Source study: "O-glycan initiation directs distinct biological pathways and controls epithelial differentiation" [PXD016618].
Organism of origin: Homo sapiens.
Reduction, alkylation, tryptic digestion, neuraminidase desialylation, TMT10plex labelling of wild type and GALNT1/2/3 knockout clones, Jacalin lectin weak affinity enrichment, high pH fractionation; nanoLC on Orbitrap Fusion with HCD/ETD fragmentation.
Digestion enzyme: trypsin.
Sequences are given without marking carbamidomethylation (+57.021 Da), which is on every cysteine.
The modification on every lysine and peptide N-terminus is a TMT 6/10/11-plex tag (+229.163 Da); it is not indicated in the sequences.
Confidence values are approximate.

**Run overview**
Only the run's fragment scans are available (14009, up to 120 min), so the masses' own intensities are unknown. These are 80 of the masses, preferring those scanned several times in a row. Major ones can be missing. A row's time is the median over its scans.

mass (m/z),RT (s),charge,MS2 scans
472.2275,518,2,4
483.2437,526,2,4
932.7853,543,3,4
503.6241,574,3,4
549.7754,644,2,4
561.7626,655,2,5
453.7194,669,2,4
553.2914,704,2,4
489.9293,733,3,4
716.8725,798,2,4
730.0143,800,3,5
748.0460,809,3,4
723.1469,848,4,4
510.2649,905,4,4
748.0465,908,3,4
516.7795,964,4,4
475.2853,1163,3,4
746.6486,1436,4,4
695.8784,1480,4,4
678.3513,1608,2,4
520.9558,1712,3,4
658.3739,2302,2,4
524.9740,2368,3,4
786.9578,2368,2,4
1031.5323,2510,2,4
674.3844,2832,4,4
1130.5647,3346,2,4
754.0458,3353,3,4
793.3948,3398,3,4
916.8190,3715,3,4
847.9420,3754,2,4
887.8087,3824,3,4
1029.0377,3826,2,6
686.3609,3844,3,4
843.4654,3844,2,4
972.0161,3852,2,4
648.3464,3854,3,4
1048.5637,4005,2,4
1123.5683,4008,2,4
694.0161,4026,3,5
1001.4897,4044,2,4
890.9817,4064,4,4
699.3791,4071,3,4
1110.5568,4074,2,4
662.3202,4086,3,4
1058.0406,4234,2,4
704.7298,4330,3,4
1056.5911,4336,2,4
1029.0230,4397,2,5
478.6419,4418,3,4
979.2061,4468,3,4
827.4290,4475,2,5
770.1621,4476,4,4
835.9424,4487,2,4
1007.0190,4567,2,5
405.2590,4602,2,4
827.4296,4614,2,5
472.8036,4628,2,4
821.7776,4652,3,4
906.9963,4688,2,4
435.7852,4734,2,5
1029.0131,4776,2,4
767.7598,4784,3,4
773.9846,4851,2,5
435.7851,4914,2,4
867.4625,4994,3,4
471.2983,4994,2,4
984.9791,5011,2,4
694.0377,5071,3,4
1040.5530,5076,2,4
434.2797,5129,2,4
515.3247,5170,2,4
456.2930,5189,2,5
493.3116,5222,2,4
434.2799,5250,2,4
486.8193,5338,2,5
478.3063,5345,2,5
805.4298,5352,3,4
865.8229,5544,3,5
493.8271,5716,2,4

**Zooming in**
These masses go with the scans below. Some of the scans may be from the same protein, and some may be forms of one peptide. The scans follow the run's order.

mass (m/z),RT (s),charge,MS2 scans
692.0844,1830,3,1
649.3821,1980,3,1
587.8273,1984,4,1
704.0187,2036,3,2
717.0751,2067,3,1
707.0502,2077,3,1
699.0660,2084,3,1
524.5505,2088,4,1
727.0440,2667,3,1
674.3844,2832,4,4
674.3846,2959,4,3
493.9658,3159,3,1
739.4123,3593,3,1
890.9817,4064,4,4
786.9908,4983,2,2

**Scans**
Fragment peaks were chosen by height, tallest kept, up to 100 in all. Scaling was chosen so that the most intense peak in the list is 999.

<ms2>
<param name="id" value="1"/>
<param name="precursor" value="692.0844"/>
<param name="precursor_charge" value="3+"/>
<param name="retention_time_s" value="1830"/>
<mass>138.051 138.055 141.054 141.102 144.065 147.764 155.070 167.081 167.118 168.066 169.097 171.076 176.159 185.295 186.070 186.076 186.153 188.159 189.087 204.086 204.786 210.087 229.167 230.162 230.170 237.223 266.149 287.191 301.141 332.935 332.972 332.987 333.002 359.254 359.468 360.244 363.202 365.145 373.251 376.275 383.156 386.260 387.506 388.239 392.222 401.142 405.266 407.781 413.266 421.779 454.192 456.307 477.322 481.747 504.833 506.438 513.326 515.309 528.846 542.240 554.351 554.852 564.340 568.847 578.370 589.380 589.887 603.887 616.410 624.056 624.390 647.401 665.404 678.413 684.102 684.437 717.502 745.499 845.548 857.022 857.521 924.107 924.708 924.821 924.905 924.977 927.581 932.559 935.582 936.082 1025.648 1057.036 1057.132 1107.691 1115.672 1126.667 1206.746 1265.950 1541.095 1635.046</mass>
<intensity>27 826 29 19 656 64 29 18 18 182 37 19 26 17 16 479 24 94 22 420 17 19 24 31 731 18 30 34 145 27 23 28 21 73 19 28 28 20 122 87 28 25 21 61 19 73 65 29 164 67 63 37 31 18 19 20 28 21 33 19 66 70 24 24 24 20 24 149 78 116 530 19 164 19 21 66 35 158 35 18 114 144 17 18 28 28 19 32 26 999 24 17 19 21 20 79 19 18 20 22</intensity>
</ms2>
ID: GTKPPPAVSTTK, carrying O-linked sugar of composition HexNAc1 (+203.079 Da) at an undetermined site
Certainty: strong
Not ruled out: none in contention
Assigned peaks:
  936.08 Y0 2+
  138.06 HexNAc fragment oxonium
  230.17 whole tag
  144.07 HexNAc fragment oxonium
  624.39 Y0 3+
  186.08 HexNAc-H2O oxonium
  204.09 HexNAc oxonium
  168.07 HexNAc-2H2O oxonium
  665.40 y4
  413.27 b4-NH3 2+
  745.50 b3
  603.89 b8 2+
  373.25 b3 2+
  376.28 y1
  1126.67 y9
  359.25 y1-NH3
  554.85 b7 2+ iso1
  421.78 b4 2+
  554.35 b7 2+
  388.24 b2
  169.10 int PA
  717.50 a3
  287.19 b1
  932.56 y7
  230.16 y2-H2O 2+
  477.32 y2
  266.15 int PPA
  363.20 int PPPA
  360.24 a2
  578.37 y3
  189.09 int ST
  1107.69 b7
  515.31 y8 2+
  141.10 int PA-CO
  171.08 int ST-H2O
  1206.75 b8
  647.40 b9 2+

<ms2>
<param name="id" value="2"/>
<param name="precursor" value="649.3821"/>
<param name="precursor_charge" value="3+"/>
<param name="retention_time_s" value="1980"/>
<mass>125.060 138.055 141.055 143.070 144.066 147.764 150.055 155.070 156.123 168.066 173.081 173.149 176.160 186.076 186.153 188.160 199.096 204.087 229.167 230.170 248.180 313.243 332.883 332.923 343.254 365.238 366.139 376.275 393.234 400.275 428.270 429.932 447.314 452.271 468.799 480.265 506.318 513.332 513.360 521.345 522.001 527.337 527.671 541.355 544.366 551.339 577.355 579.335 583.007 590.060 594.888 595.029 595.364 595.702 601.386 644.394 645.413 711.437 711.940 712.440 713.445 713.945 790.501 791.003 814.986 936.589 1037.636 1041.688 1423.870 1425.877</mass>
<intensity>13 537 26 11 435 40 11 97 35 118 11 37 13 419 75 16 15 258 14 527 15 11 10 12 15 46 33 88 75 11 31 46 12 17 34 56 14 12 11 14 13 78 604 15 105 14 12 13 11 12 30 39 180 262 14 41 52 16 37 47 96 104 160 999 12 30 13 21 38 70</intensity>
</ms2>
ID: YSVKTPAK with O-linked sugar of composition HexNAc1Hex1 (+365.132 Da) (unlocalised)
Certainty: strong
Not ruled out: none in contention
Assigned peaks:
  791.00 Y0 2+
  527.67 Y0 3+
  138.06 HexNAc fragment oxonium
  230.17 whole tag
  144.07 HexNAc fragment oxonium
  186.08 HexNAc-H2O oxonium
  595.70 Y1 3+ iso1
  204.09 HexNAc oxonium
  595.36 Y1 3+
  168.07 HexNAc-2H2O oxonium
  544.37 y3
  376.28 y1
  527.34 y3-NH3
  393.23 b1
  480.27 b2
  645.41 y4
  365.24 a1
  468.80 b4 2+
  366.14 HexHexNAc oxonium
  594.89 y7 2+
  936.59 b4
  452.27 a2
  551.34 a3
  1037.64 b5
  579.34 b3
  447.31 y2

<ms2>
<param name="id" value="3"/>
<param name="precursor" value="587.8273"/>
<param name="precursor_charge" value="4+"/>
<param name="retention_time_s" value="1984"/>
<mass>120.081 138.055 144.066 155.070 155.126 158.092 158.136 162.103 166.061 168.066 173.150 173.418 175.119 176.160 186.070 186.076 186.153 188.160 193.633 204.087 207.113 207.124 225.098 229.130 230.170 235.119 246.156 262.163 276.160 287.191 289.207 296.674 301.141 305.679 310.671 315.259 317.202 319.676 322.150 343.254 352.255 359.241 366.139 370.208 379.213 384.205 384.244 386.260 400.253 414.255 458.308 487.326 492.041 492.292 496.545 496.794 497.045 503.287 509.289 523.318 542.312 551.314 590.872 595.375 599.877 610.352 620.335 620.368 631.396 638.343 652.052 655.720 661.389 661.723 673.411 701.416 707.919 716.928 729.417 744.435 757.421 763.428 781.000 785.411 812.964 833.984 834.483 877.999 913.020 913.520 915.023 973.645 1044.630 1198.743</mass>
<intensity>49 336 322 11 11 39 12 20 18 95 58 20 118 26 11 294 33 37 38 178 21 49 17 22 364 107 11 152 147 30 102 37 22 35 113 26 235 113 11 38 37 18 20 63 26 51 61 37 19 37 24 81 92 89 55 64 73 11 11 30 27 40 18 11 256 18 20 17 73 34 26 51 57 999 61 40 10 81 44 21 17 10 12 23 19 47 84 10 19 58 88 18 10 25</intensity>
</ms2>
ID: SPHSFPKGTQVIAR plus O-linked sugar of composition HexNAc1Hex1 (+365.132 Da), site not determined
Certainty: strong
Not ruled out: none in contention
Assigned peaks:
  661.72 Y0 3+
  230.17 whole tag
  138.06 HexNAc fragment oxonium
  144.07 HexNAc fragment oxonium
  186.08 HexNAc-H2O oxonium
  599.88 y9 2+
  317.20 b1
  204.09 HexNAc oxonium
  276.16 b3 2+
  175.12 y1
  310.67 b4-H2O 2+
  319.68 b4 2+
  235.12 int PH
  289.21 a1
  168.07 HexNAc-2H2O oxonium
  834.48 y13 2+ iso1
  716.93 y11 2+
  497.05 Y0 4+ iso2
  496.79 Y0 4+ iso1
  673.41 y10 2+
  496.55 Y0 4+
  384.21 b5-H2O 2+
  120.08 F immonium
  207.12 int PH-CO
  833.98 y13 2+
  729.42 Y1 3+
  551.31 b3
  158.09 y1-NH3
  386.26 a2
  414.26 b2
  638.34 b4
  523.32 a3
  542.31 b11 3+
  1198.74 y9
  458.31 y4
  785.41 b5
  229.13 y2-NH3
  744.44 y7
  366.14 HexHexNAc oxonium
  620.34 b4-H2O
  400.25 y9 3+
  812.96 b11 2+
  590.87 y9-H2O 2+
  610.35 a4
  359.24 y3
  620.37 b7 2+
  757.42 a5
  225.10 int HS
  322.15 int PHS
  246.16 y2
  509.29 b10 3+
  707.92 y11-H2O 2+
  763.43 b10 2+

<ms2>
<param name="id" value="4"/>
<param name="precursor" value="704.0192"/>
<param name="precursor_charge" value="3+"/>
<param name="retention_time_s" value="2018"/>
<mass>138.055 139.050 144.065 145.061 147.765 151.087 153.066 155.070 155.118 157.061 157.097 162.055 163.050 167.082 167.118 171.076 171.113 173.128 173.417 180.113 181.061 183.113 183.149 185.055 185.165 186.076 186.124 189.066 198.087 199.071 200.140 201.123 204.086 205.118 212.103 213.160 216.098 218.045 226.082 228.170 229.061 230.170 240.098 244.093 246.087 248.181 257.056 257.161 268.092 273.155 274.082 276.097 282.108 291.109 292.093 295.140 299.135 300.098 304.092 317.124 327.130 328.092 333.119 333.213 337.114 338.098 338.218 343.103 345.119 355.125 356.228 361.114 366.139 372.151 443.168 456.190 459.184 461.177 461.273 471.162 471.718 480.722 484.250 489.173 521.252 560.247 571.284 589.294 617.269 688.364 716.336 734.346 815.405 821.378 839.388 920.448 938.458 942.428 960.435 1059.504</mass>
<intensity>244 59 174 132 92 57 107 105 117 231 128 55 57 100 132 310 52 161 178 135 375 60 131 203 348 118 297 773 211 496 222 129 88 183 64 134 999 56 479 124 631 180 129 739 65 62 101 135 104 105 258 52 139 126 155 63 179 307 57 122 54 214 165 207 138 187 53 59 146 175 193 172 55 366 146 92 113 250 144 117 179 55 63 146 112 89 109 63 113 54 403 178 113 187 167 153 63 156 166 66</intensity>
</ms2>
ID: no confident match

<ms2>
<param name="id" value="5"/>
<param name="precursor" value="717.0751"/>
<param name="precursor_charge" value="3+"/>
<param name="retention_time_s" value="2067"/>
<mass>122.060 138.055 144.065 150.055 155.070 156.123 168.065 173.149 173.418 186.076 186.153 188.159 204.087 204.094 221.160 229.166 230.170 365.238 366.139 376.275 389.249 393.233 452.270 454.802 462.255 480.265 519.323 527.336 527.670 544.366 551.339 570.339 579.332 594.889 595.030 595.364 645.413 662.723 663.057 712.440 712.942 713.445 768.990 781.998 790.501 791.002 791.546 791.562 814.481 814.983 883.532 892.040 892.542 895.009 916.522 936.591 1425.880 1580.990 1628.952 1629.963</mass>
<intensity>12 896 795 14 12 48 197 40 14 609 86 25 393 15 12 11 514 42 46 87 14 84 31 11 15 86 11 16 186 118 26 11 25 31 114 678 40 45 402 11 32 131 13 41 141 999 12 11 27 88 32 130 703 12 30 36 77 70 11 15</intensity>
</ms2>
ID: YSVKTPAK, carrying O-linked sugar of composition HexNAc2Hex1 (+568.212 Da) at an undetermined site
Certainty: strong
Not ruled out: none in contention
Assigned peaks:
  791.00 Y0 2+
  138.06 HexNAc fragment oxonium
  144.07 HexNAc fragment oxonium
  892.54 Y1 2+
  595.36 Y1 3+
  186.08 HexNAc-H2O oxonium
  230.17 whole tag
  204.09 HexNAc oxonium
  168.07 HexNAc-2H2O oxonium
  527.67 Y0 3+
  544.37 y3
  376.28 y1
  480.27 b2
  393.23 b1
  1580.99 Y0
  366.14 HexHexNAc oxonium
  365.24 a1
  645.41 y4
  936.59 b4
  452.27 a2
  594.89 y7 2+
  551.34 a3
  579.33 b3
  527.34 y3-NH3
  462.26 b2-H2O
  519.32 b5 2+

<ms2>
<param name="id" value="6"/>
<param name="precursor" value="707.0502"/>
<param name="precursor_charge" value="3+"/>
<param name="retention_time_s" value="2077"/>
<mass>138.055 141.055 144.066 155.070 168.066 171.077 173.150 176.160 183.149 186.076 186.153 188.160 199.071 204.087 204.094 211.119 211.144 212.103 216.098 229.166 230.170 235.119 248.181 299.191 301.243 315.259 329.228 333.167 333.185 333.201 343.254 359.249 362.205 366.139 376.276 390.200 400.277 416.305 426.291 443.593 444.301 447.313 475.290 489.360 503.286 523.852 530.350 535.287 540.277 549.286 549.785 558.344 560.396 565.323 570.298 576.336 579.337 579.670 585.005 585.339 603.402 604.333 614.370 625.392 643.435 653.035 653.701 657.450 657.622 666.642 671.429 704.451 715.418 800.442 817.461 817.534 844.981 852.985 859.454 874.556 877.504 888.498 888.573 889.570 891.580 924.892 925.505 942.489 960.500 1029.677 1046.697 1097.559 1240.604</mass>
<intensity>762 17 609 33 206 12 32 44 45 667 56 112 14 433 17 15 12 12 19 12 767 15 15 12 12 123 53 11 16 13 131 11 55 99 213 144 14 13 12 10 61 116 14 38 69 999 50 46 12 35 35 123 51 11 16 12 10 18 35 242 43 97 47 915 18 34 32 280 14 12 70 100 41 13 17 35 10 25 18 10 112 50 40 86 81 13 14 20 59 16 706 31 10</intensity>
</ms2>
ID: CITPTGTHPLAK and O-linked sugar of composition HexNAc1Hex1 (+365.132 Da), position not fixed by the fragments
Certainty: strong
Not ruled out: none in contention
Assigned peaks:
  230.17 whole tag
  138.06 HexNAc fragment oxonium
  186.08 HexNAc-H2O oxonium
  144.07 HexNAc fragment oxonium
  204.09 HexNAc oxonium
  657.45 y4
  585.34 Y0 3+
  376.28 y1
  168.07 HexNAc-2H2O oxonium
  390.20 b1
  447.31 y2
  877.50 Y0 2+
  366.14 HexHexNAc oxonium
  604.33 b3
  503.29 b2
  960.50 b7
  362.21 a1
  329.23 y4 2+
  560.40 y3
  183.15 int PL-CO
  549.79 b8 2+ iso1
  549.29 b8 2+
  653.04 Y1 3+
  1097.56 b8
  942.49 b7-H2O
  859.45 b6
  235.12 int HP
  475.29 a2
  211.14 int PL
  540.28 b8-H2O 2+
  576.34 a3
  359.25 y1-NH3

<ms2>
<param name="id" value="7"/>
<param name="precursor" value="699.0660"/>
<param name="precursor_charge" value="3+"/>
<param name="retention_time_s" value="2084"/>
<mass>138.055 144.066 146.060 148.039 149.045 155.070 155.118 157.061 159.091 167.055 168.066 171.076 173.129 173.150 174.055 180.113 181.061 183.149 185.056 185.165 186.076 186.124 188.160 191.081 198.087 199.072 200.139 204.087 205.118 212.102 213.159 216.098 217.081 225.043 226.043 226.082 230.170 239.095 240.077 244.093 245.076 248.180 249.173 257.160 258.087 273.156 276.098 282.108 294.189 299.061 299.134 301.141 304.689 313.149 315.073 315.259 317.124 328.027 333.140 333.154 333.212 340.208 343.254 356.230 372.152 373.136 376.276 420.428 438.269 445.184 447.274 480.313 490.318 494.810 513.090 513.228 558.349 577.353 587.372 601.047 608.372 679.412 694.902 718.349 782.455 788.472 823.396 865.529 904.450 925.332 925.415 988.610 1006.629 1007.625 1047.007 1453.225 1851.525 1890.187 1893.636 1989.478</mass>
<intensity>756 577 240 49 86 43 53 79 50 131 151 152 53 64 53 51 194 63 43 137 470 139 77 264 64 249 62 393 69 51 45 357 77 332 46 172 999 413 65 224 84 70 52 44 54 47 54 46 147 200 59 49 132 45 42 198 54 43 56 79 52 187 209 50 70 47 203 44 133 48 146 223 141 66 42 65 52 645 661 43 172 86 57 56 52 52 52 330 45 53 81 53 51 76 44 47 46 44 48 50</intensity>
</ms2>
ID: IHQAIT[Glycan:O-HexNAc1Hex1]LHPNK
Certainty: strong
Not ruled out: none in contention
Assigned peaks:
  230.17 whole tag
  138.06 HexNAc fragment oxonium
  587.37 y3
  577.35 Y0 3+
  144.07 HexNAc fragment oxonium
  186.08 HexNAc-H2O oxonium
  204.09 HexNAc oxonium
  865.53 Y0 2+
  480.31 b2
  343.25 b1
  376.28 y1
  315.26 a1
  340.21 b4 2+
  608.37 b3
  168.07 HexNAc-2H2O oxonium
  294.19 y3 2+
  447.27 b6 2+
  490.32 y2
  438.27 b6-H2O 2+
  304.69 b3 2+
  679.41 b4
  494.81 b7-H2O 2+
  988.61 b7-H2O
  212.10 int PN
  1006.63 b7

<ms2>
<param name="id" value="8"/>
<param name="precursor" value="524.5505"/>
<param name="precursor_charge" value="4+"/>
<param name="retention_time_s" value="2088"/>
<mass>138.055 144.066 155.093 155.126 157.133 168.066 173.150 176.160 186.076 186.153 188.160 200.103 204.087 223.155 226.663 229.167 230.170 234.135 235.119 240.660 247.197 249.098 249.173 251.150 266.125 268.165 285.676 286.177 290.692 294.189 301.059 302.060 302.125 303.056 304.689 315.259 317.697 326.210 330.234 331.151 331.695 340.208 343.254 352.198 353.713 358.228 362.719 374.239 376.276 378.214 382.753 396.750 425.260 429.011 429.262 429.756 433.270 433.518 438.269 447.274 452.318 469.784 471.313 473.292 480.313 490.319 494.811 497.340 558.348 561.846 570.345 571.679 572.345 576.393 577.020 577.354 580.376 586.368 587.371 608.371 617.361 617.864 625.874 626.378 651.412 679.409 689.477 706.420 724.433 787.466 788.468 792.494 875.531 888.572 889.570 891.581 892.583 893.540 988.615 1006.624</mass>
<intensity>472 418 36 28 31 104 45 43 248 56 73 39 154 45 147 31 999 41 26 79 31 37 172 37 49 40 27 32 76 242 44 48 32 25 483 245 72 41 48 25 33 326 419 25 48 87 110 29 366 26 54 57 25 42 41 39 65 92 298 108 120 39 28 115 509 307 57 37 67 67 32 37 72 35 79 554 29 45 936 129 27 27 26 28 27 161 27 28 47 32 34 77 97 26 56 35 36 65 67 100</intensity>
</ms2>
ID: IHQAIT[Glycan:O-HexNAc1Hex1]LHPNK
Certainty: strong
Not ruled out: none in contention
Assigned peaks:
  230.17 whole tag
  587.37 y3
  577.35 Y0 3+
  480.31 b2
  304.69 b3 2+
  138.06 HexNAc fragment oxonium
  343.25 b1
  144.07 HexNAc fragment oxonium
  376.28 y1
  340.21 b4 2+
  490.32 y2
  438.27 b6-H2O 2+
  186.08 HexNAc-H2O oxonium
  315.26 a1
  294.19 y3 2+
  679.41 b4
  204.09 HexNAc oxonium
  608.37 b3
  452.32 a2
  473.29 y2-NH3
  362.72 y4 2+
  447.27 b6 2+
  168.07 HexNAc-2H2O oxonium
  1006.62 b7
  875.53 b6-H2O
  433.52 Y0 4+ iso1
  240.66 b2 2+
  792.49 b5
  572.35 b8 2+
  988.62 b7-H2O
  561.85 y8 2+
  893.54 b6
  433.27 Y0 4+
  494.81 b7-H2O 2+
  396.75 b5 2+
  266.13 int HQ
  724.43 y4
  223.16 int LH-CO
  268.17 int AIT-H2O
  469.78 y6 2+
  200.10 int QA
  251.15 int LH
  331.70 b4-NH3 2+
  570.35 y3-NH3
  286.18 int AIT
  580.38 a3
  626.38 y9 2+ iso1
  706.42 y4-H2O
  617.86 y9-NH3 2+ iso1
  617.36 y9-NH3 2+
  285.68 y3-NH3 2+
  651.41 a4
  235.12 int HP
  625.87 y9 2+
  352.20 int TLH

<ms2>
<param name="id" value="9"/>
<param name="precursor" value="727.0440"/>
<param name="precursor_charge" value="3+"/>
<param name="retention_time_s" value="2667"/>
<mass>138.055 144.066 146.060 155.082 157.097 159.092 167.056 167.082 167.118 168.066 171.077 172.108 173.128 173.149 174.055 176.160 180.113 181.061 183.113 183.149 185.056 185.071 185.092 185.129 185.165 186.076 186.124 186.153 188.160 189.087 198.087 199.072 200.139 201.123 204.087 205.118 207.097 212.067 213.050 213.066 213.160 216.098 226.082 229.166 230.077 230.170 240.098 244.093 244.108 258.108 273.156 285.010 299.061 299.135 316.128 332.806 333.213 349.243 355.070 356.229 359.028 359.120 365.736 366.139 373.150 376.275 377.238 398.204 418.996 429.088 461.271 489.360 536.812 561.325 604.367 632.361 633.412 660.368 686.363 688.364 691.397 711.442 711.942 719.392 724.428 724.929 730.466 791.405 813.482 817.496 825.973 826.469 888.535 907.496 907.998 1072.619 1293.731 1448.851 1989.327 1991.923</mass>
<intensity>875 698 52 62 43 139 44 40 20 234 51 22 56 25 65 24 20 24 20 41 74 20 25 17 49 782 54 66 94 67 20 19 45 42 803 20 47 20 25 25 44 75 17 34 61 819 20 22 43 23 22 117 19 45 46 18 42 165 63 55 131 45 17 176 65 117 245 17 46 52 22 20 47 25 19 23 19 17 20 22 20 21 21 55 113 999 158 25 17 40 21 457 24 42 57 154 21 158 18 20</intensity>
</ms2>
ID: FPSASPGSLK, carrying O-linked sugar of composition HexNAc2Hex2 (+730.264 Da) at an undetermined site
Certainty: strong
Not ruled out: none in contention
Assigned peaks:
  724.93 Y0 2+
  138.06 HexNAc fragment oxonium
  230.17 whole tag
  204.09 HexNAc oxonium
  186.08 HexNAc-H2O oxonium
  144.07 HexNAc fragment oxonium
  826.47 Y1 2+
  377.24 b1
  168.07 HexNAc-2H2O oxonium
  366.14 HexHexNAc oxonium
  349.24 a1
  1448.85 Y0
  730.47 y5
  1072.62 y9
  376.28 y1
  155.08 int PG
  173.13 int SL-CO
  719.39 b5
  536.81 y9 2+
  157.10 int PS-CO
  201.12 int SL
  167.08 int PS-H2O
  817.50 y6
  185.09 int PS
  561.33 b3
  888.54 y7
  632.36 b4
  691.40 a5
  489.36 y2
  183.11 int SL-H2O
  633.41 y4
  604.37 a4
  365.74 y5 2+

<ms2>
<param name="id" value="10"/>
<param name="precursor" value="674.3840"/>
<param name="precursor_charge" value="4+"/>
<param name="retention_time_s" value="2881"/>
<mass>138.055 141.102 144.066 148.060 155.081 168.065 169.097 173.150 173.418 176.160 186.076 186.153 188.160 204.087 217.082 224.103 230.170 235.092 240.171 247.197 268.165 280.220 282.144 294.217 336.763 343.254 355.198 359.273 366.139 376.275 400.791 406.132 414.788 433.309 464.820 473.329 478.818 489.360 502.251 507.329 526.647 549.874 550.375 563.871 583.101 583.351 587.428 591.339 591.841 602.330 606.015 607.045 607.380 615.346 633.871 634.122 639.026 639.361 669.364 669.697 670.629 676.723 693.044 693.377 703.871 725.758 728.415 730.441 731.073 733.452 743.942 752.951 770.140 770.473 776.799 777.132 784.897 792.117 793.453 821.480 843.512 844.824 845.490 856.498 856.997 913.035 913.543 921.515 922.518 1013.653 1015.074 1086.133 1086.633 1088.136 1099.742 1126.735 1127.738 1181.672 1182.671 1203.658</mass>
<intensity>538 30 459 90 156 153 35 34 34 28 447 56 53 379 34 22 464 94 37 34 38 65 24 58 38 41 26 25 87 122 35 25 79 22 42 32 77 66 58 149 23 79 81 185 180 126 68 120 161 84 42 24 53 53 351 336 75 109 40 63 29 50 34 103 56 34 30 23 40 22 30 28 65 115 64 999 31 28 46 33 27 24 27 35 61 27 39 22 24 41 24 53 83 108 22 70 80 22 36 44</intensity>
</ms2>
ID: unidentified

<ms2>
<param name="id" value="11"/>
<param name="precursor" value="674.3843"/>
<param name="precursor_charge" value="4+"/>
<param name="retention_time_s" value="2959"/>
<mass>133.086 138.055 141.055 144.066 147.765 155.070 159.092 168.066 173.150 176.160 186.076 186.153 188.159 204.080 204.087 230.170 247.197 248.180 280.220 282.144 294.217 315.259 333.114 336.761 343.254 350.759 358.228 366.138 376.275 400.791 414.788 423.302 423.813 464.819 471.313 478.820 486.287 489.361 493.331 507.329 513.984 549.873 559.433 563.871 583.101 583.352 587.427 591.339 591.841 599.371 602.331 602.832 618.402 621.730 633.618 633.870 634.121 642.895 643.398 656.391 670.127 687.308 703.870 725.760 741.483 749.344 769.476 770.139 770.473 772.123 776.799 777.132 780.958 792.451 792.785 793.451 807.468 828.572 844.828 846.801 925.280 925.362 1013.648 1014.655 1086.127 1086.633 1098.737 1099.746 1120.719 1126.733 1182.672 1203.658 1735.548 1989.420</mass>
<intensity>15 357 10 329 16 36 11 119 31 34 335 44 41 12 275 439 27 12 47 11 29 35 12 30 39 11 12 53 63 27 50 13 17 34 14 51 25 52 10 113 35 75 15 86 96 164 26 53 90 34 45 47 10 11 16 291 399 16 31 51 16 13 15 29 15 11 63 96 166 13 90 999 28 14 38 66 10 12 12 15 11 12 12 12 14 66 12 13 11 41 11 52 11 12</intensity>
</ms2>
ID: unassigned

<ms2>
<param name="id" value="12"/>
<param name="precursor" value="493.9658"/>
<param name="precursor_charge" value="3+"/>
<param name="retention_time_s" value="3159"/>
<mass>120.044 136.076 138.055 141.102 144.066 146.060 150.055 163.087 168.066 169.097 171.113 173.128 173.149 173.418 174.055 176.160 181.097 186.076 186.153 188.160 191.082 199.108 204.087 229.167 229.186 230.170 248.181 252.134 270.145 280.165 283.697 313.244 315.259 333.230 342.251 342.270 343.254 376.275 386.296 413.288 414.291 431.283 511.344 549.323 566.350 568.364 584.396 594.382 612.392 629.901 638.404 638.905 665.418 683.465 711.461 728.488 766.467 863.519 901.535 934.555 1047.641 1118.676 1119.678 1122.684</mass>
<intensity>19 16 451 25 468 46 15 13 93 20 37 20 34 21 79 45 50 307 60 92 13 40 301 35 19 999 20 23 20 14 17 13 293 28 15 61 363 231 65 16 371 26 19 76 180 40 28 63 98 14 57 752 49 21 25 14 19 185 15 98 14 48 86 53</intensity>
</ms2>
ID: LAPFS[Glycan:O-HexNAc1]GVK
Certainty: strong
Not ruled out: none in contention
Assigned peaks:
  230.17 whole tag
  638.91 Y0 2+
  144.07 HexNAc fragment oxonium
  138.06 HexNAc fragment oxonium
  414.29 b2
  343.25 b1
  186.08 HexNAc-H2O oxonium
  204.09 HexNAc oxonium
  315.26 a1
  376.28 y1
  863.52 y6
  934.56 y7
  168.07 HexNAc-2H2O oxonium
  386.30 a2
  141.10 int AP-CO
  169.10 int AP
  766.47 y5
  511.34 b3
  901.54 b7

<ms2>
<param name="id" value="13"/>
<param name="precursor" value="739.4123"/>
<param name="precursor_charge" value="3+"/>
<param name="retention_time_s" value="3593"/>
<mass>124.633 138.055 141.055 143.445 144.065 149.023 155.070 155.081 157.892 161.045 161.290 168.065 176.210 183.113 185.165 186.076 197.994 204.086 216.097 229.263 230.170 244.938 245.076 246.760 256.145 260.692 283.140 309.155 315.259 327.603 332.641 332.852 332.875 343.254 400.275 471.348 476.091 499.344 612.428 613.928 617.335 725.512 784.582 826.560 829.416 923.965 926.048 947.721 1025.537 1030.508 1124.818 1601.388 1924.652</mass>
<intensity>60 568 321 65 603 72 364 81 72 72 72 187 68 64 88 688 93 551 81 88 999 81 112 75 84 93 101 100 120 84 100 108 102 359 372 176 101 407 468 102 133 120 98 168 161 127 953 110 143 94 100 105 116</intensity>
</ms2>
ID: LGVLITPVPDAQAATR with O-linked sugar of composition HexNAc1Hex1 (+365.132 Da); the site is not settled
Certainty: strong
Not ruled out: none in contention
Assigned peaks:
  230.17 whole tag
  926.05 Y0 2+
  186.08 HexNAc-H2O oxonium
  144.07 HexNAc fragment oxonium
  138.06 HexNAc fragment oxonium
  204.09 HexNAc oxonium
  612.43 b4
  499.34 b3
  400.28 b2
  343.25 b1
  168.07 HexNAc-2H2O oxonium
  471.35 a3
  826.56 b6
  829.42 y8
  1025.54 y10
  617.34 y6
  315.26 a1
  725.51 b5

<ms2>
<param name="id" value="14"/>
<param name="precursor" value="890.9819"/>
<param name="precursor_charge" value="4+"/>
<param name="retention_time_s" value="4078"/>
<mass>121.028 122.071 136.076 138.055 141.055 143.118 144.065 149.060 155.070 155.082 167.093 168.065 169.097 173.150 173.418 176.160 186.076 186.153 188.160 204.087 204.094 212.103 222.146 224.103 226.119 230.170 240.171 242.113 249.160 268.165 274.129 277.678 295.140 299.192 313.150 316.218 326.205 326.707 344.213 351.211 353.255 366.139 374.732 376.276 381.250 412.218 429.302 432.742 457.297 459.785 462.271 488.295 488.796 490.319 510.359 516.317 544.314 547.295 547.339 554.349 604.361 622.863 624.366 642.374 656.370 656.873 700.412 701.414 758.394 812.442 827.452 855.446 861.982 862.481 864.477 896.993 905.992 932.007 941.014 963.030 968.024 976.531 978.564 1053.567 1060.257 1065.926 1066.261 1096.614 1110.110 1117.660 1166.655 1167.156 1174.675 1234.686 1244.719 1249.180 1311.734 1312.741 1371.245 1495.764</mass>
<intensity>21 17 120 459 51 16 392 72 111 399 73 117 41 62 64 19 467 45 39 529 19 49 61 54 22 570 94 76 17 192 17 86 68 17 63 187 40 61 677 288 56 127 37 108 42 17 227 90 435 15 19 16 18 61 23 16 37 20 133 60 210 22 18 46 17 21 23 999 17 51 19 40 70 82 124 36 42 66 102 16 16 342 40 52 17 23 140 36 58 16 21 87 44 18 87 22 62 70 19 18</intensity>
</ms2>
ID: NLPPPLGGAAGHPGSAVSAAPGILYPGGNK + O-linked sugar of composition HexNAc1Hex1 (+365.132 Da) (site open)
Certainty: strong
Not ruled out: none in contention
Assigned peaks:
  701.41 y5
  344.21 b1
  230.17 whole tag
  204.09 HexNAc oxonium
  186.08 HexNAc-H2O oxonium
  138.06 HexNAc fragment oxonium
  457.30 b2
  155.08 int PG
  144.07 HexNAc fragment oxonium
  976.53 b20 2+
  351.21 y5 2+
  429.30 a2
  604.36 y4
  268.17 int PLG
  316.22 a1
  547.34 y3
  366.14 HexHexNAc oxonium
  864.48 y6
  136.08 Y immonium
  168.07 HexNAc-2H2O oxonium
  376.28 y1
  941.01 b19 2+
  432.74 y6 2+
  1244.72 y10
  862.48 b17 2+ iso1
  242.11 int PGS
  1312.74 b12 iso1
  861.98 b17 2+
  932.01 b19-H2O 2+
  313.15 int PGSA
  1311.73 b12
  490.32 y2
  554.35 b3
  1110.11 b23 2+
  224.10 int PGS-H2O
  1053.57 b22 2+
  812.44 b16 2+
  212.10 int PGG
  1174.68 b11
  381.25 int PGIL
  169.10 int AP
  544.31 int PGILY
  1065.93 Y0 3+
  226.12 int APG
  622.86 y10 2+
  1166.66 b24 2+
  656.87 b12 2+ iso1
  462.27 int PPPLG
  412.22 int PGSAV
  656.37 b12 2+
  1117.66 b10
  968.02 b20-NH3 2+

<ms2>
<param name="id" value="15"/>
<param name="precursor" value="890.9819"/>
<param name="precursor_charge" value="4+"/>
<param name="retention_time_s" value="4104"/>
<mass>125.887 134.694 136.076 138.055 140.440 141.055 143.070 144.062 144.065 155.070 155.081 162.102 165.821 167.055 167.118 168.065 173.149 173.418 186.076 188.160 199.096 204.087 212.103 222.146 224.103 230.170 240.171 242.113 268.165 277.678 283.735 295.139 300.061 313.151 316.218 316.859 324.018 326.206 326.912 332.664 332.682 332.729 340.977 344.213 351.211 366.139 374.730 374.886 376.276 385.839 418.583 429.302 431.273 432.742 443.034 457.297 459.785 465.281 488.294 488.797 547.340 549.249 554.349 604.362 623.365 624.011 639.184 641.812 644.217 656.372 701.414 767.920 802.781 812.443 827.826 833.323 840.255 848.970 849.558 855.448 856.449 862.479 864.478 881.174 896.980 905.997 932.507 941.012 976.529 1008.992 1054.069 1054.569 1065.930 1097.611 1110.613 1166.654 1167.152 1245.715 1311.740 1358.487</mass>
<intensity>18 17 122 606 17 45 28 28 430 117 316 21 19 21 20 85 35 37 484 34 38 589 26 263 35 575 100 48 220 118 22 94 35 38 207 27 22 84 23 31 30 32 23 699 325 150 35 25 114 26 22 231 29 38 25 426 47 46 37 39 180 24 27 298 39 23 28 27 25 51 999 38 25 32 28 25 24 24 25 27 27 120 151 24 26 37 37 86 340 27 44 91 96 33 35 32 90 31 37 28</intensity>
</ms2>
ID: NLPPPLGGAAGHPGSAVSAAPGILYPGGNK and O-linked sugar of composition HexNAc1Hex1 (+365.132 Da), position not fixed by the fragments
Certainty: strong
Not ruled out: none in contention
Assigned peaks:
  701.41 y5
  344.21 b1
  138.06 HexNAc fragment oxonium
  204.09 HexNAc oxonium
  230.17 whole tag
  186.08 HexNAc-H2O oxonium
  144.07 HexNAc fragment oxonium
  457.30 b2
  976.53 b20 2+
  351.21 y5 2+
  155.08 int PG
  604.36 y4
  429.30 a2
  268.17 int PLG
  316.22 a1
  547.34 y3
  864.48 y6
  366.14 HexHexNAc oxonium
  136.08 Y immonium
  376.28 y1
  1065.93 Y0 3+
  941.01 b19 2+
  168.07 HexNAc-2H2O oxonium
  656.37 b12 2+
  242.11 int PGS
  313.15 int PGSA
  767.92 b15-H2O 2+
  432.74 y6 2+
  1311.74 b12
  932.51 b19-NH3 2+
  224.10 int PGS-H2O
  812.44 b16 2+
  1166.65 b24 2+
  554.35 b3
  212.10 int PGG
  896.98 b18-NH3 2+

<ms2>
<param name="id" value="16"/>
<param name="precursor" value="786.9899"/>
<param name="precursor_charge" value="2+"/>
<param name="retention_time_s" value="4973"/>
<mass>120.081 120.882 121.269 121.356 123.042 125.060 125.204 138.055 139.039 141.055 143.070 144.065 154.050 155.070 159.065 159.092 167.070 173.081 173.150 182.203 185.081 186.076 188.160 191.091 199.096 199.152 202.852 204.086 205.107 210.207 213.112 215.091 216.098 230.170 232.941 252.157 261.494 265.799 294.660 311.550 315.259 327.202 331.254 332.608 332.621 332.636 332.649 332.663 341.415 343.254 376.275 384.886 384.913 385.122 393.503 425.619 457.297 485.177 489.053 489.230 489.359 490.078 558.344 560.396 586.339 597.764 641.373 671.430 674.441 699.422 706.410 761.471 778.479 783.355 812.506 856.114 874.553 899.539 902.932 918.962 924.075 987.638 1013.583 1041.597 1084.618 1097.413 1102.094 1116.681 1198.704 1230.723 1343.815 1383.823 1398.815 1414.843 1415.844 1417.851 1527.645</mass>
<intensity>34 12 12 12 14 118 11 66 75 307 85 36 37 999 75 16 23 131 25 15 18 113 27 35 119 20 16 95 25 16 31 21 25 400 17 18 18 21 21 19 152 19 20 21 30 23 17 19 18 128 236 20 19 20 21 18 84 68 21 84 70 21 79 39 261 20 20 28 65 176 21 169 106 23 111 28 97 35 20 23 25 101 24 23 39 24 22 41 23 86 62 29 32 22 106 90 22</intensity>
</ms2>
ID: INEILSNALK
Certainty: very strong
Not ruled out: none in contention
Assigned peaks:
  230.17 whole tag
  586.34 b3
  376.28 y1
  699.42 b4
  761.47 y5
  315.26 a1
  343.25 b1
  812.51 b5
  778.48 parent-NH3 2+
  987.64 y7
  874.55 y6
  1230.72 y9
  457.30 b2
  558.34 a3
  489.36 y2
  674.44 y4
  1116.68 y8
  560.40 y3
  1084.62 b8
  899.54 b6
  671.43 a4
  1013.58 b7

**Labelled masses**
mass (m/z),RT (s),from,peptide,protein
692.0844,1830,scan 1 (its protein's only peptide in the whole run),GTKPPPAVSTTK with O-linked sugar of composition HexNAc1 (+203.079 Da) (unlocalised),ADGRL2 (rests on one peptide)
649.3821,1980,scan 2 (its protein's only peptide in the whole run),YSVKTPAK with O-linked sugar of composition HexNAc1Hex1 (+365.132 Da); the site is not settled,DMKN (rests on one peptide)
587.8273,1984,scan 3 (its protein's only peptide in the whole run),SPHSFPKGTQVIAR with O-linked sugar of composition HexNAc1Hex1 (+365.132 Da) (unlocalised),GALNT3 (rests on one peptide)
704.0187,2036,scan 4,no label,-
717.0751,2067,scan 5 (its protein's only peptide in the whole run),"YSVKTPAK and O-linked sugar of composition HexNAc2Hex1 (+568.212 Da), position not fixed by the fragments",DMKN (rests on one peptide)
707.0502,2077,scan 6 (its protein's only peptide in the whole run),"CITPTGTHPLAK plus O-linked sugar of composition HexNAc1Hex1 (+365.132 Da), site not determined",GRN (rests on one peptide)
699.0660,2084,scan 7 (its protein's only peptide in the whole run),IHQAIT[Glycan:O-HexNAc1Hex1]LHPNK,CHSY1 (rests on one peptide)
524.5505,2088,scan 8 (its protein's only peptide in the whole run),IHQAIT[Glycan:O-HexNAc1Hex1]LHPNK,CHSY1 (rests on one peptide)
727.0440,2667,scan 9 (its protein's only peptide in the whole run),"FPSASPGSLK and O-linked sugar of composition HexNAc2Hex2 (+730.264 Da), position not fixed by the fragments",TP53I13 (rests on one peptide)
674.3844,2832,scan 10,no label,-
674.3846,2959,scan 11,no label,-
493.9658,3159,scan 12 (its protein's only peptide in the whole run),LAPFS[Glycan:O-HexNAc1]GVK,NCOR2 (rests on one peptide)
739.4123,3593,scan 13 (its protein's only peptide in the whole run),"LGVLITPVPDAQAATR and O-linked sugar of composition HexNAc1Hex1 (+365.132 Da), position not fixed by the fragments",CX3CL1 (rests on one peptide)
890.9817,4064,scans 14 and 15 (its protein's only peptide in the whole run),"NLPPPLGGAAGHPGSAVSAAPGILYPGGNK, carrying O-linked sugar of composition HexNAc1Hex1 (+365.132 Da) at an undetermined site",DKK1 (rests on one peptide)
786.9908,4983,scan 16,INEILSNALK,HNRNPM